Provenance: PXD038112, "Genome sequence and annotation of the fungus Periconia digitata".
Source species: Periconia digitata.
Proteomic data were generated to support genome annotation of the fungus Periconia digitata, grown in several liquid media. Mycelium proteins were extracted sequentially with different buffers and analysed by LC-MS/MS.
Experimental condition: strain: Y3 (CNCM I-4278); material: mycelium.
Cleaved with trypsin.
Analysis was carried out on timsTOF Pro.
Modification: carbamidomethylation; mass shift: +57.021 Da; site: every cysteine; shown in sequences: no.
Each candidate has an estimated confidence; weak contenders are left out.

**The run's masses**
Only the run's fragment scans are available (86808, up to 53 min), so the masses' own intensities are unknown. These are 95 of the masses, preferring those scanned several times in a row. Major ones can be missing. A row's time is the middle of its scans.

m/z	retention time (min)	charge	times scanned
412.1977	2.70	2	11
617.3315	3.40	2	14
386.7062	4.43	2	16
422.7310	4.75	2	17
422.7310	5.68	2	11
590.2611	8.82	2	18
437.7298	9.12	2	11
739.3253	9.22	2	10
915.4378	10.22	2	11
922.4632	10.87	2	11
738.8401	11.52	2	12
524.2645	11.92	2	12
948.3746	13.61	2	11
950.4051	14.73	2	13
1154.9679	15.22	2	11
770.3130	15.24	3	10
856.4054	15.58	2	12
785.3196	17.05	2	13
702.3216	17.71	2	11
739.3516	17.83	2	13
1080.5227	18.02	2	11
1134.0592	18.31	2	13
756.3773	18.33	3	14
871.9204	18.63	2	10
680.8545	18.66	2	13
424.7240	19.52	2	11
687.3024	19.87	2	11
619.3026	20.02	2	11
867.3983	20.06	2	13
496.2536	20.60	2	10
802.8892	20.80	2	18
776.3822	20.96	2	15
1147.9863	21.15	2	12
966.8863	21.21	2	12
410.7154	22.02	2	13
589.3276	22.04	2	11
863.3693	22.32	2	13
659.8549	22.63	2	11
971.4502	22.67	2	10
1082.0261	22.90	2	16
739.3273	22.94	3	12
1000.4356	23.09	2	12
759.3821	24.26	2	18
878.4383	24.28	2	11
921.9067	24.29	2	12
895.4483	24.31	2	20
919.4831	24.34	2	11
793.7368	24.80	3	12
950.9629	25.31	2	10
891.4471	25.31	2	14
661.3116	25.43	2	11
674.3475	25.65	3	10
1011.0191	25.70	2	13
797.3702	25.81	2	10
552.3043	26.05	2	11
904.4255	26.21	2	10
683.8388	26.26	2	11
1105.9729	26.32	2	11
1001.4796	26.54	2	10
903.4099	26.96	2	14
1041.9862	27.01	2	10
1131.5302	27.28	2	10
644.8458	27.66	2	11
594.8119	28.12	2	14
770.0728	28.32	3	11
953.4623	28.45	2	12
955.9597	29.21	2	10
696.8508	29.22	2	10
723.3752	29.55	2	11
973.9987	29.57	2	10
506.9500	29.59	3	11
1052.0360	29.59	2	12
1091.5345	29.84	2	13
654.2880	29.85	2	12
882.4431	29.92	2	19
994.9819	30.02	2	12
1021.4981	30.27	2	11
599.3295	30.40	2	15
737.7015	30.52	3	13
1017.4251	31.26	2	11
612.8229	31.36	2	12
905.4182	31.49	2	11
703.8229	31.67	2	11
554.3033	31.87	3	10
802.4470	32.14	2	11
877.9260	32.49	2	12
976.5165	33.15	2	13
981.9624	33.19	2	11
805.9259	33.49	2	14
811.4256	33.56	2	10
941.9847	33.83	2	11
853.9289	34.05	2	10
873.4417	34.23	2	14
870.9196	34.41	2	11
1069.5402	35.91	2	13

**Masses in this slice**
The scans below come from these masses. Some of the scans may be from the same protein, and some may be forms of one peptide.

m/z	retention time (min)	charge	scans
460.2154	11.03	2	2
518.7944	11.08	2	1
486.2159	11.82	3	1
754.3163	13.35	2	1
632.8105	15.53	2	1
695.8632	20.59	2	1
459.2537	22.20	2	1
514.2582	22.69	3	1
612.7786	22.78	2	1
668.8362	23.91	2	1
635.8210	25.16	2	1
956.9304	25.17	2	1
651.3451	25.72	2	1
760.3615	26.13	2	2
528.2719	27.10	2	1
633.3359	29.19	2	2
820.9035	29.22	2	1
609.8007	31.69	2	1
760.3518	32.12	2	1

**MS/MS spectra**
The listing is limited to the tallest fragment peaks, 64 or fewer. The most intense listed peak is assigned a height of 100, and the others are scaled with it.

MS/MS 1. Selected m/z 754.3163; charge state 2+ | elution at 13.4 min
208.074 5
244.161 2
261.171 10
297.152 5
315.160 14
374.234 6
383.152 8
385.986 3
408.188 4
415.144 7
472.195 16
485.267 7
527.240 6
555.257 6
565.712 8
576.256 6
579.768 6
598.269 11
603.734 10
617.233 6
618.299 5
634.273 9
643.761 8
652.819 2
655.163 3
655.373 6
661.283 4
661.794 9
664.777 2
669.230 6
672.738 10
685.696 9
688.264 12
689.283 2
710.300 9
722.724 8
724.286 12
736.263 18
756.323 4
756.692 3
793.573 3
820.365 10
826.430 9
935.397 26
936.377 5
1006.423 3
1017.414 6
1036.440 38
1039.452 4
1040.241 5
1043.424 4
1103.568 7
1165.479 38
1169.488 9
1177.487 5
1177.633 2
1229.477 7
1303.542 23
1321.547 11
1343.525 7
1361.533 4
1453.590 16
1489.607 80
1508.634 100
Possible peptides:
1. ADGVETDSDDELNK (confident)
Protein: Siderophore iron transporter mirB (PDIGIT_LOCUS10479, A0A9W4UMH6)
Marked peaks:
374.234	y3
618.299	y5
820.365	y7
935.397	y8
1036.440	y9
1165.479	y10
1321.547	y12
661.283	y12^2+
472.195	b5
688.264	b7
1361.533	b13
485.267	y4-18
1303.542	y12-18
710.300	y13-17^2+
1229.477	b12-18
1343.525	b13-18

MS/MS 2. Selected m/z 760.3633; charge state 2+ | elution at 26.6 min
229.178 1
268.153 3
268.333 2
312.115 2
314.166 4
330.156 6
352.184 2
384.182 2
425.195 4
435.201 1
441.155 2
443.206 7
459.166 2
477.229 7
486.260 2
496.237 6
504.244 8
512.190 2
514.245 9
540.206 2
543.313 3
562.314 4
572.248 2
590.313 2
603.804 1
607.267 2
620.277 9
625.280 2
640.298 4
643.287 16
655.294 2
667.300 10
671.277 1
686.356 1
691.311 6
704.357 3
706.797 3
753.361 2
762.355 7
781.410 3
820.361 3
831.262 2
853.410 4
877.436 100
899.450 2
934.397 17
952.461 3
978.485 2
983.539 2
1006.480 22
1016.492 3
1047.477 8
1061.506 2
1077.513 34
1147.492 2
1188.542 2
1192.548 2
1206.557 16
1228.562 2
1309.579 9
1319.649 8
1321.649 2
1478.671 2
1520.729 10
Possible peptides:
1. EALEAEPLYEAER (confident)
Protein: DUF590-domain-containing protein (PDIGIT_LOCUS13648, A0A9W4UTJ5)
Marked peaks:
504.244	y4
667.300	y5
877.436	y7
1006.480	y8
1077.513	y9
1206.557	y10
1319.649	y11
314.166	b3
443.206	b4
514.245	b5
643.287	b6
853.410	b8
1016.492	b9
1188.542	y10-18
425.195	b4-18
496.237	b5-18
625.280	b6-18
477.229	LYEA internal

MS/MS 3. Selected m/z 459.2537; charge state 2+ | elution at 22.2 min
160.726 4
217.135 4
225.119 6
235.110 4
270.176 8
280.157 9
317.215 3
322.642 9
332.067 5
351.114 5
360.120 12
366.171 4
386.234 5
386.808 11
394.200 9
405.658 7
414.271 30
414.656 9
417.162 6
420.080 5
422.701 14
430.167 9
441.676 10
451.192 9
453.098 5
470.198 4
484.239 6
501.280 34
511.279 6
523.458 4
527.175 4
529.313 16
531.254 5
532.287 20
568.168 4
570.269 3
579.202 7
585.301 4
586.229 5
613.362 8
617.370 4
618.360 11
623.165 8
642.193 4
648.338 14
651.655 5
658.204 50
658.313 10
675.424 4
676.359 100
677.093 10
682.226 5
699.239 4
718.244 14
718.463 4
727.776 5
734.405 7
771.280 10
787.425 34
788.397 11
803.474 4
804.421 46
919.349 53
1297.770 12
Possible peptides:
1. LQFDPVAK (possible)
Protein: ubiquitinyl hydrolase 1 (PDIGIT_LOCUS11947, A0A9W4XY06), if the peptide is right
Marked peaks:
317.215	y3
414.271	y4
676.359	y6
804.421	y7
511.279	y5-18
394.200	y7-17^2+
225.119	b2-17

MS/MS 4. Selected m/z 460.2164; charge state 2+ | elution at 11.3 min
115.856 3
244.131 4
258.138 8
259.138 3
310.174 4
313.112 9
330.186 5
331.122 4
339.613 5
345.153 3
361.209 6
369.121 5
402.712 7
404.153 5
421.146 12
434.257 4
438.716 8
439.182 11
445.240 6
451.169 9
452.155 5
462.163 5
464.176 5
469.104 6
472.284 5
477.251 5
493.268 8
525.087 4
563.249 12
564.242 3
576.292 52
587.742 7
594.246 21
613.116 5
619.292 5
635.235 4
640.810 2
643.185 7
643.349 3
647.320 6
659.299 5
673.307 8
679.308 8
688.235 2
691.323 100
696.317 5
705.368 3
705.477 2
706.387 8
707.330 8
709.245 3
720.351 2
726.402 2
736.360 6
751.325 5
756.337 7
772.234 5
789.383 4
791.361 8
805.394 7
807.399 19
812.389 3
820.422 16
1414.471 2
Possible peptides: no peptide assigned

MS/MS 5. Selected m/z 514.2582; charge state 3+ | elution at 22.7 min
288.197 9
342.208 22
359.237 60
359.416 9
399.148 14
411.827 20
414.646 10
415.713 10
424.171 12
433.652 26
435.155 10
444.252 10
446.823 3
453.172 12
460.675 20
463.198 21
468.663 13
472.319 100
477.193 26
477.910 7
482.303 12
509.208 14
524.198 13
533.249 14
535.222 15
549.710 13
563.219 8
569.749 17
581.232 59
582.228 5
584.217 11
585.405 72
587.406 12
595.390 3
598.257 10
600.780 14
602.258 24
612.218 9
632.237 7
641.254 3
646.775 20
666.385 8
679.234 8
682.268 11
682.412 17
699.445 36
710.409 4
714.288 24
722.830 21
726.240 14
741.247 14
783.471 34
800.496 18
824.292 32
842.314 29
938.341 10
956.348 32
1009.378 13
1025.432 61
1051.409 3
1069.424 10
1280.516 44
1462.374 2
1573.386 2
Possible peptides:
1. EAHDAGCTNILALR (probable)
Protein: MTHFR SAM-binding regulatory domain-containing protein (PDIGIT_LOCUS10326, A0A9W4UM79)
Marked peaks:
359.237	y3
472.319	y4
585.405	y5
699.445	y6
800.496	y7
453.172	b4
581.232	b6
842.314	b8
956.348	b9
1069.424	b10
535.222	b10^2+
342.208	y3-17
682.412	y6-17
783.471	y7-17
435.155	b4-18
563.219	b6-18
824.292	b8-18
938.341	b9-18
1051.409	b10-18

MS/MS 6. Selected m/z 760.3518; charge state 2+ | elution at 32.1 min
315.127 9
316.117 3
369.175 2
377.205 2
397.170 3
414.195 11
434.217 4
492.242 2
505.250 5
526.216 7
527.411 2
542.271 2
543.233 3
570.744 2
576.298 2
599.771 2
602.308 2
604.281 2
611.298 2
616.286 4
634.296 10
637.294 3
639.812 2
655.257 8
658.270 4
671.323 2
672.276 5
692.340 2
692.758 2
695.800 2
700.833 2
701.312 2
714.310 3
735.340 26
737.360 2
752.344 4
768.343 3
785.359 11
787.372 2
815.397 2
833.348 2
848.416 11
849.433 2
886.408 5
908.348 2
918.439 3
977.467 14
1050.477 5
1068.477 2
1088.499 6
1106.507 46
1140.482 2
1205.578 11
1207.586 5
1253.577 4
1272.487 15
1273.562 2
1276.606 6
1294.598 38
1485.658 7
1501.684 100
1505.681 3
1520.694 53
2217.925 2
Possible peptides:
1. QDAVEELTEAVCR (confident)
Protein: ubiquitinyl hydrolase 1 (PDIGIT_LOCUS11947, A0A9W4XY06)
Marked peaks:
434.217	y3
505.250	y4
634.296	y5
735.340	y6
848.416	y7
977.467	y8
1106.507	y9
1205.578	y10
1276.606	y11
315.127	b3
414.195	b4
543.233	b5
672.276	b6
785.359	b7
886.408	b8
616.286	y5-18
1088.499	y9-18
397.170	b4-17
526.216	b5-17
655.257	b6-17
768.343	b7-17
1068.477	b10-18

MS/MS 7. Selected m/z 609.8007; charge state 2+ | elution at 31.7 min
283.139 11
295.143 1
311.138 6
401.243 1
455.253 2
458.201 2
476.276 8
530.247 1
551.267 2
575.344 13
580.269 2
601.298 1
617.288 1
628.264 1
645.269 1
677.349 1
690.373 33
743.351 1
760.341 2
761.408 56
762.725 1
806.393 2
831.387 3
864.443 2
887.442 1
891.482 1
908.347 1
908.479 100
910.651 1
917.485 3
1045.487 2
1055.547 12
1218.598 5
Possible peptides:
1. YFFADVTTVR (confident)
Protein: ubiquitinyl hydrolase 1 (PDIGIT_LOCUS11947, A0A9W4XY06)
Marked peaks:
476.276	y4
575.344	y5
690.373	y6
761.408	y7
908.479	y8
1055.547	y9
311.138	b2
458.201	b3
743.351	b6
283.139	a2
601.298	parent-17^2+
295.143	FF internal

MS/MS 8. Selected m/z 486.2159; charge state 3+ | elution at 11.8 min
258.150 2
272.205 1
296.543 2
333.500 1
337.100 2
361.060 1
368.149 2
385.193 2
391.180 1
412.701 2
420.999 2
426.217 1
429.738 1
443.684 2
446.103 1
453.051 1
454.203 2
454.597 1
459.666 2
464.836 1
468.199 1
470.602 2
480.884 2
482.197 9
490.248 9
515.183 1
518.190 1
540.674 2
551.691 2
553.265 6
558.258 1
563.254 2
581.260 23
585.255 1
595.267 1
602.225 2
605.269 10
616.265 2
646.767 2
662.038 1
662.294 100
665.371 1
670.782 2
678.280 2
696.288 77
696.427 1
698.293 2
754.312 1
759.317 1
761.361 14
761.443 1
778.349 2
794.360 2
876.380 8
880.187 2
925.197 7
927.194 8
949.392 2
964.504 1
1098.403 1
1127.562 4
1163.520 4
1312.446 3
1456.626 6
Possible peptides: no confident match

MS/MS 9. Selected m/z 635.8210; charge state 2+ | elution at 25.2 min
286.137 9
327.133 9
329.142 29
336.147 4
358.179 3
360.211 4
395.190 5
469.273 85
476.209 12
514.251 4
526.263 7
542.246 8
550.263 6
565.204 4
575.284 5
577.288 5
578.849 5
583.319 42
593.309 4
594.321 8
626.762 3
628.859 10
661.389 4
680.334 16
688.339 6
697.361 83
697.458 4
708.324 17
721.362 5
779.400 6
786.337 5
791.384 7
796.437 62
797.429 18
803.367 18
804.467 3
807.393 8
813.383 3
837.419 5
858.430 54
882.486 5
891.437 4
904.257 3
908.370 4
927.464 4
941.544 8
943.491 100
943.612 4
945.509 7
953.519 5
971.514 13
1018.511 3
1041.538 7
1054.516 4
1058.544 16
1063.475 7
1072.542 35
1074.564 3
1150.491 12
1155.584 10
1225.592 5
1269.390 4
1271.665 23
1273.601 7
Possible peptides:
1. DPSLTYYAVNK (probable)
Protein: MTHFR SAM-binding regulatory domain-containing protein (PDIGIT_LOCUS10326, A0A9W4UM79)
Marked peaks:
594.321	y5
858.430	y7
971.514	y8
1058.544	y9
514.251	b5
395.190	b4-18

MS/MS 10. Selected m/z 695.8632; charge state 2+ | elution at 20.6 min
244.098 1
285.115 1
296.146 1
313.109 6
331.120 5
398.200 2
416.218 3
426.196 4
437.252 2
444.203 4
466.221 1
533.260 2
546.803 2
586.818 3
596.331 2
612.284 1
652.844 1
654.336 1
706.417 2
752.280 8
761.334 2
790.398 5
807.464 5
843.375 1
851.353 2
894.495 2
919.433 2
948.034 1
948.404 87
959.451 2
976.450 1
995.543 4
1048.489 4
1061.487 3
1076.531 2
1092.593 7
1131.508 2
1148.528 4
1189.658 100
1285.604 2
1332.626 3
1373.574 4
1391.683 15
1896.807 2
Possible peptides:
1. SNPPTSTGIVYVR (confident)
Protein: ubiquitinyl hydrolase 1 (PDIGIT_LOCUS11947, A0A9W4XY06)
Marked peaks:
706.417	y6
807.464	y7
894.495	y8
995.543	y9
1092.593	y10
546.803	y10^2+
586.818	y11-17^2+
Apparently also in the isolation window: ENSLPVDSDEMR [z=2] - b3 331.120, b4 444.203, y6 752.280, y7 851.353, y8 948.404, y9 1061.487

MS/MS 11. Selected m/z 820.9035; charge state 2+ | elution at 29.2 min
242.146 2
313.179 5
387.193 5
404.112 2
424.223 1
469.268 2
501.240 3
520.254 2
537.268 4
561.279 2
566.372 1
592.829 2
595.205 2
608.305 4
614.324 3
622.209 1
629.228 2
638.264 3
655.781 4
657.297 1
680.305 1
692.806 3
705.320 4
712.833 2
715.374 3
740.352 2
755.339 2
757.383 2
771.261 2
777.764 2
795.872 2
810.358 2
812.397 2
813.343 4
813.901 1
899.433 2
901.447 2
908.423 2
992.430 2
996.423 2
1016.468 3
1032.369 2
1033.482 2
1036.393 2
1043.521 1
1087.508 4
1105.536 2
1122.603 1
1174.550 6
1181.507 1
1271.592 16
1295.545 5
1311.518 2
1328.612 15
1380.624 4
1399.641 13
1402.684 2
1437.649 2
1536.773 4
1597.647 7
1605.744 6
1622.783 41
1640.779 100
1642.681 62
Possible peptides:
1. QLAGPSADWTINPDR (confident)
Protein: DUF590-domain-containing protein (PDIGIT_LOCUS13648, A0A9W4UTJ5)
Marked peaks:
387.193	y3
501.240	y4
614.324	y5
715.374	y6
901.447	y7
1016.468	y8
1087.508	y9
1174.550	y10
1271.592	y11
1328.612	y12
1399.641	y13
242.146	b2
313.179	b3
740.352	b8
537.268	b6-17
608.305	b7-17
908.423	b9-18
812.397	parent-17^2+

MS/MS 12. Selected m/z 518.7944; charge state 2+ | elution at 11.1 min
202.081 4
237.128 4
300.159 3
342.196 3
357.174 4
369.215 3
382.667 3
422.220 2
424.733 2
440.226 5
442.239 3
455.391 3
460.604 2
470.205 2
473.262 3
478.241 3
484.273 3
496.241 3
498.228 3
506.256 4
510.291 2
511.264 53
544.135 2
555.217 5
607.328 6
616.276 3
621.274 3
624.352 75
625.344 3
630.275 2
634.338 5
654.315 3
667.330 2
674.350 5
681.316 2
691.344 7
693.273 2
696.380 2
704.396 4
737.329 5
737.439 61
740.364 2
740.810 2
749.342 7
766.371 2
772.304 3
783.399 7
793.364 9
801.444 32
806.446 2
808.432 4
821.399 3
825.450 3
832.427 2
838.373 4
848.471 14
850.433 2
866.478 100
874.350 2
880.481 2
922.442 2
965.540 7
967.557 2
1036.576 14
Possible peptides:
1. AVEIIAQHR (confident)
Protein: ubiquitinyl hydrolase 1 (PDIGIT_LOCUS11947, A0A9W4XY06)
Marked peaks:
440.226	y3
511.264	y4
624.352	y5
737.439	y6
369.215	y6^2+
866.478	y7
965.540	y8
300.159	b3
422.220	y3-18
607.328	y5-17
848.471	y7-18
424.733	y7-18^2+
510.291	parent-17^2+
1036.576	parent

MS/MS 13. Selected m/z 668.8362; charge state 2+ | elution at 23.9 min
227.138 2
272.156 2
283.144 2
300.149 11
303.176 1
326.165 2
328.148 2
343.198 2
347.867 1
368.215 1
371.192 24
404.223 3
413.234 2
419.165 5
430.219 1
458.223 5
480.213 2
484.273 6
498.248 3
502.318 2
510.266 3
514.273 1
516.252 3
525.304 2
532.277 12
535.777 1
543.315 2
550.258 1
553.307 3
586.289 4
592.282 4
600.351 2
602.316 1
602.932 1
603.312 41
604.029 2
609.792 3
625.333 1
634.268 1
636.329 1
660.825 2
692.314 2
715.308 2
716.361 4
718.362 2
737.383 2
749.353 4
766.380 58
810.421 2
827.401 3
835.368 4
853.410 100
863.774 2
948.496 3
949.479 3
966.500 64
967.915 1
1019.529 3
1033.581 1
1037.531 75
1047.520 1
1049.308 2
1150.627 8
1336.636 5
Possible peptides:
1. DAIALSYAQTQR (confident)
Protein: Siderophore iron transporter mirB (PDIGIT_LOCUS10479, A0A9W4UMH6)
Marked peaks:
303.176	y2
404.223	y3
532.277	y4
603.312	y5
766.380	y6
853.410	y7
966.500	y8
1037.531	y9
1150.627	y10
300.149	b3
371.192	b4
484.273	b5
514.273	y4-18
586.289	y5-17
749.353	y6-17
948.496	y8-18
949.479	y8-17
1019.529	y9-18
510.266	y9-18^2+
716.361	b7-18
272.156	a3
343.198	a4

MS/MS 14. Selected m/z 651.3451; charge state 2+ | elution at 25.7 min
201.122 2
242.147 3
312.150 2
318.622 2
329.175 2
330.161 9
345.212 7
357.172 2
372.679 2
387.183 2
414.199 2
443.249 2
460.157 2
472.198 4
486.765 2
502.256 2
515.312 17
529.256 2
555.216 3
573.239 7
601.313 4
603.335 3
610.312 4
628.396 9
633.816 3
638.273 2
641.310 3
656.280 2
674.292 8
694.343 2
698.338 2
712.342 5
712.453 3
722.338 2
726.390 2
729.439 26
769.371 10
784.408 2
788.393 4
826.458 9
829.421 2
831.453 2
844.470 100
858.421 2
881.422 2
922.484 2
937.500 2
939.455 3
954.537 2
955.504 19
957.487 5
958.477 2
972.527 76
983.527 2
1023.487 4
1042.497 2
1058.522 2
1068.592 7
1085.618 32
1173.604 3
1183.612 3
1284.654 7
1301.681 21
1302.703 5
Possible peptides:
1. TDLQDTIAVTPK (confident)
Protein: ubiquitinyl hydrolase 1 (PDIGIT_LOCUS11947, A0A9W4XY06)
Marked peaks:
345.212	y3
515.312	y5
628.396	y6
729.439	y7
844.470	y8
972.527	y9
486.765	y9^2+
1085.618	y10
330.161	b3
573.239	b5
674.292	b6
858.421	b8
957.487	b9
1058.522	b10
826.458	y8-18
955.504	y9-17
1068.592	y10-17
1183.612	y11-17
312.150	b3-18
656.280	b6-18
769.371	b7-18
939.455	b9-18
1301.681	parent
201.122	VT internal
242.147	LQ internal
357.172	DLQ internal
472.198	DLQD internal

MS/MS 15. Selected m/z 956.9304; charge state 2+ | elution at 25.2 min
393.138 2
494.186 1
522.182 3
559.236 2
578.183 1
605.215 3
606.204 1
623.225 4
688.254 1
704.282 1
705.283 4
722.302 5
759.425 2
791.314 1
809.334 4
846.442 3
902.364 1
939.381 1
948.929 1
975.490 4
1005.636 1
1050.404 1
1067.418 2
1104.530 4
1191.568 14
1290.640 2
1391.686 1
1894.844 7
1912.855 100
Possible peptides:
1. YNDETVSEESEQEILK (confident)
Protein: ubiquitinyl hydrolase 1 (PDIGIT_LOCUS11947, A0A9W4XY06)
Marked peaks:
759.425	y6
846.442	y7
975.490	y8
1104.530	y9
1191.568	y10
1290.640	y11
1391.686	y12
393.138	b3
522.182	b4
623.225	b5
722.302	b6
809.334	b7
1067.418	b9
605.215	b5-18
606.204	b5-17
704.282	b6-18
705.283	b6-17
791.314	b7-18
1050.404	b9-17
494.186	a4
1912.855	parent

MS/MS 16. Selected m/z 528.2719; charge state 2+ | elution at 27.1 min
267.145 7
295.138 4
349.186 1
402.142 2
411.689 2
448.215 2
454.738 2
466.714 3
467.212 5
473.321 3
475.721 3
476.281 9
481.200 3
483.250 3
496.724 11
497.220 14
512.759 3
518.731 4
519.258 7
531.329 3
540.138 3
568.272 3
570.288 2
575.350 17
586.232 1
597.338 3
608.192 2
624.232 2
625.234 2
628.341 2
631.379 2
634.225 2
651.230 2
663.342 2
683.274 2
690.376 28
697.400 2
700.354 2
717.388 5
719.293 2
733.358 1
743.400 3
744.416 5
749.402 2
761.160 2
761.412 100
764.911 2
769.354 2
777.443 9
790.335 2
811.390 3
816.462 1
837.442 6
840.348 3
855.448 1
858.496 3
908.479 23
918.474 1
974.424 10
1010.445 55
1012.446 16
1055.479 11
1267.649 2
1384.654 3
Relative to scan 7, the neutral mass is about 163.06 Da lighter. Recurring here: scan 7's y4, y5, y6, y7 and y8.
Possible peptides:
1. FFADVTTVR (confident)
Protein: ubiquitinyl hydrolase 1 (PDIGIT_LOCUS11947, A0A9W4XY06)
Marked peaks:
476.281	y4
575.350	y5
690.376	y6
761.412	y7
908.479	y8
743.400	y7-18
267.145	a2

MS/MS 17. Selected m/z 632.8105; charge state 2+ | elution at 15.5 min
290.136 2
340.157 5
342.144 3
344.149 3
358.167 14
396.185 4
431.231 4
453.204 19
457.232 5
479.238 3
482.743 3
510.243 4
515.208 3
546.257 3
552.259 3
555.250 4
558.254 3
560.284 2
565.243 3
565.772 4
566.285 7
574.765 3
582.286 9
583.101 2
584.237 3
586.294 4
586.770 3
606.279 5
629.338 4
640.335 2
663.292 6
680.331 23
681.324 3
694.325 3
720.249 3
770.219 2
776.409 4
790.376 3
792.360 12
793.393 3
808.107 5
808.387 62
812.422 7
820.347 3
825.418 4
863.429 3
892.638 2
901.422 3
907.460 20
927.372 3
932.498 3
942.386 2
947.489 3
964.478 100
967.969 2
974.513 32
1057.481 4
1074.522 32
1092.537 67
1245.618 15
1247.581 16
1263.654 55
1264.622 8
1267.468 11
Possible peptides:
1. TAQGVQNLYDR (confident)
Protein: MTHFR SAM-binding regulatory domain-containing protein (PDIGIT_LOCUS10326, A0A9W4UM79)
Marked peaks:
453.204	y3
566.285	y4
680.331	y5
808.387	y6
907.460	y7
964.478	y8
482.743	y8^2+
1092.537	y9
582.286	y10^2+
358.167	b4
457.232	b5
812.422	b8
663.292	y5-17
790.376	y6-18
396.185	y6-17^2+
1074.522	y9-18
340.157	b4-18
681.324	b7-18
1264.622	parent

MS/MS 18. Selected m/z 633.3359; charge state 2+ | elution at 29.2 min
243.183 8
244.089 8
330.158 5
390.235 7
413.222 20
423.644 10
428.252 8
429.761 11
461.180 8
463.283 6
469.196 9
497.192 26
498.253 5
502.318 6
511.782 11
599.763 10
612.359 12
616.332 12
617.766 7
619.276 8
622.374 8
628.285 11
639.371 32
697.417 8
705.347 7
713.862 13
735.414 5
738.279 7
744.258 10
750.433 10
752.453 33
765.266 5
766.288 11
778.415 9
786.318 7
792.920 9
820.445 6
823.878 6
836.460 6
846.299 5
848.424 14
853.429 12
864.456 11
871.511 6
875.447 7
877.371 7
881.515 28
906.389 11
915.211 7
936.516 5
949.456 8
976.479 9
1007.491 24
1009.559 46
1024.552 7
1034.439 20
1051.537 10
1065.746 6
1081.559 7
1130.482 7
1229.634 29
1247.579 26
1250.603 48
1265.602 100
Possible peptides: not identified

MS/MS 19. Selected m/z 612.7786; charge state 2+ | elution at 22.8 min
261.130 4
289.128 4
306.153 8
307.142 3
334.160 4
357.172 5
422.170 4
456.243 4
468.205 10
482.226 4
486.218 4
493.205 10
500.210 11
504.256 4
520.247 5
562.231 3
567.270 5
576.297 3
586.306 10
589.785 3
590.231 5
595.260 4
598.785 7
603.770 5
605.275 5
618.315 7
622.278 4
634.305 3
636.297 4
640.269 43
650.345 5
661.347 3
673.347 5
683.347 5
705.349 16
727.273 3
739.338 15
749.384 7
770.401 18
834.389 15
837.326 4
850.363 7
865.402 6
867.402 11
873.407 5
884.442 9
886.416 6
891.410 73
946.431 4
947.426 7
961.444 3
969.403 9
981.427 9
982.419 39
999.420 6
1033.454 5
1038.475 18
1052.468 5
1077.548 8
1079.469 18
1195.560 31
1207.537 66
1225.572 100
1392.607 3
Possible peptides:
1. EIDQVFADCK (confident)
Protein: ubiquitinyl hydrolase 1 (PDIGIT_LOCUS11947, A0A9W4XY06)
Marked peaks:
307.142	y2
422.170	y3
493.205	y4
640.269	y5
739.338	y6
867.402	y7
982.419	y8
486.218	b4
850.363	y7-17
468.205	b4-18
567.270	b5-18
603.770	parent-18^2+
357.172	IDQ internal
456.243	IDQV internal

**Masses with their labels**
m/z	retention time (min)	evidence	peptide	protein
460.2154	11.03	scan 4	no label	-
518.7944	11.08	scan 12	AVEIIAQHR	ubiquitinyl hydrolase 1 (A0A9W4XY06)
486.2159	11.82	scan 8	no label	-
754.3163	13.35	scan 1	ADGVETDSDDELNK	Siderophore iron transporter mirB (A0A9W4UMH6)
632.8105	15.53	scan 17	TAQGVQNLYDR	MTHFR SAM-binding regulatory domain-containing protein (A0A9W4UM79)
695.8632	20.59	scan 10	SNPPTSTGIVYVR	ubiquitinyl hydrolase 1 (A0A9W4XY06)
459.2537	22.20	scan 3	LQFDPVAK (only a guess)	ubiquitinyl hydrolase 1 (A0A9W4XY06), if the peptide is right
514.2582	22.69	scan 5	EAHDAGCTNILALR	MTHFR SAM-binding regulatory domain-containing protein (A0A9W4UM79)
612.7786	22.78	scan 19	EIDQVFADCK	ubiquitinyl hydrolase 1 (A0A9W4XY06)
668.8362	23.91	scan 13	DAIALSYAQTQR	Siderophore iron transporter mirB (A0A9W4UMH6)
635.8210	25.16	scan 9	DPSLTYYAVNK	MTHFR SAM-binding regulatory domain-containing protein (A0A9W4UM79)
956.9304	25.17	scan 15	YNDETVSEESEQEILK	ubiquitinyl hydrolase 1 (A0A9W4XY06)
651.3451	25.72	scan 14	TDLQDTIAVTPK	ubiquitinyl hydrolase 1 (A0A9W4XY06)
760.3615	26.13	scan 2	EALEAEPLYEAER	DUF590-domain-containing protein (A0A9W4UTJ5)
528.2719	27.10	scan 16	FFADVTTVR	ubiquitinyl hydrolase 1 (A0A9W4XY06)
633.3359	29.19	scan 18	no label	-
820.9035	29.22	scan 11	QLAGPSADWTINPDR	DUF590-domain-containing protein (A0A9W4UTJ5)
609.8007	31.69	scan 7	YFFADVTTVR	ubiquitinyl hydrolase 1 (A0A9W4XY06)
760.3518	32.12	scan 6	QDAVEELTEAVCR	ubiquitinyl hydrolase 1 (A0A9W4XY06)

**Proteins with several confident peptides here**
- Scans 1 and 13: 2 peptides of Siderophore iron transporter mirB (PDIGIT_LOCUS10479, A0A9W4UMH6). These scans cover residues 55-68 and 568-579 of its 615 residues.
- Scans 2 and 11: 2 peptides of DUF590-domain-containing protein (PDIGIT_LOCUS13648, A0A9W4UTJ5). These scans cover residues 96-108 and 413-427 of its 728 residues.
- Scans 5, 9 and 17: 3 peptides of MTHFR SAM-binding regulatory domain-containing protein (PDIGIT_LOCUS10326, A0A9W4UM79). These scans cover residues 27-37, 98-111 and 479-489 of its 647 residues.
- Scans 6, 7, 10, 12, 14, 15, 16 and 19: 8 peptides of ubiquitinyl hydrolase 1 (PDIGIT_LOCUS11947, A0A9W4XY06). These scans cover residues 532-540, 869-878, 888-899, 1080-1089, 1125-1140 and 1145-1170 of its 1268 residues. Scan 3 may belong here too.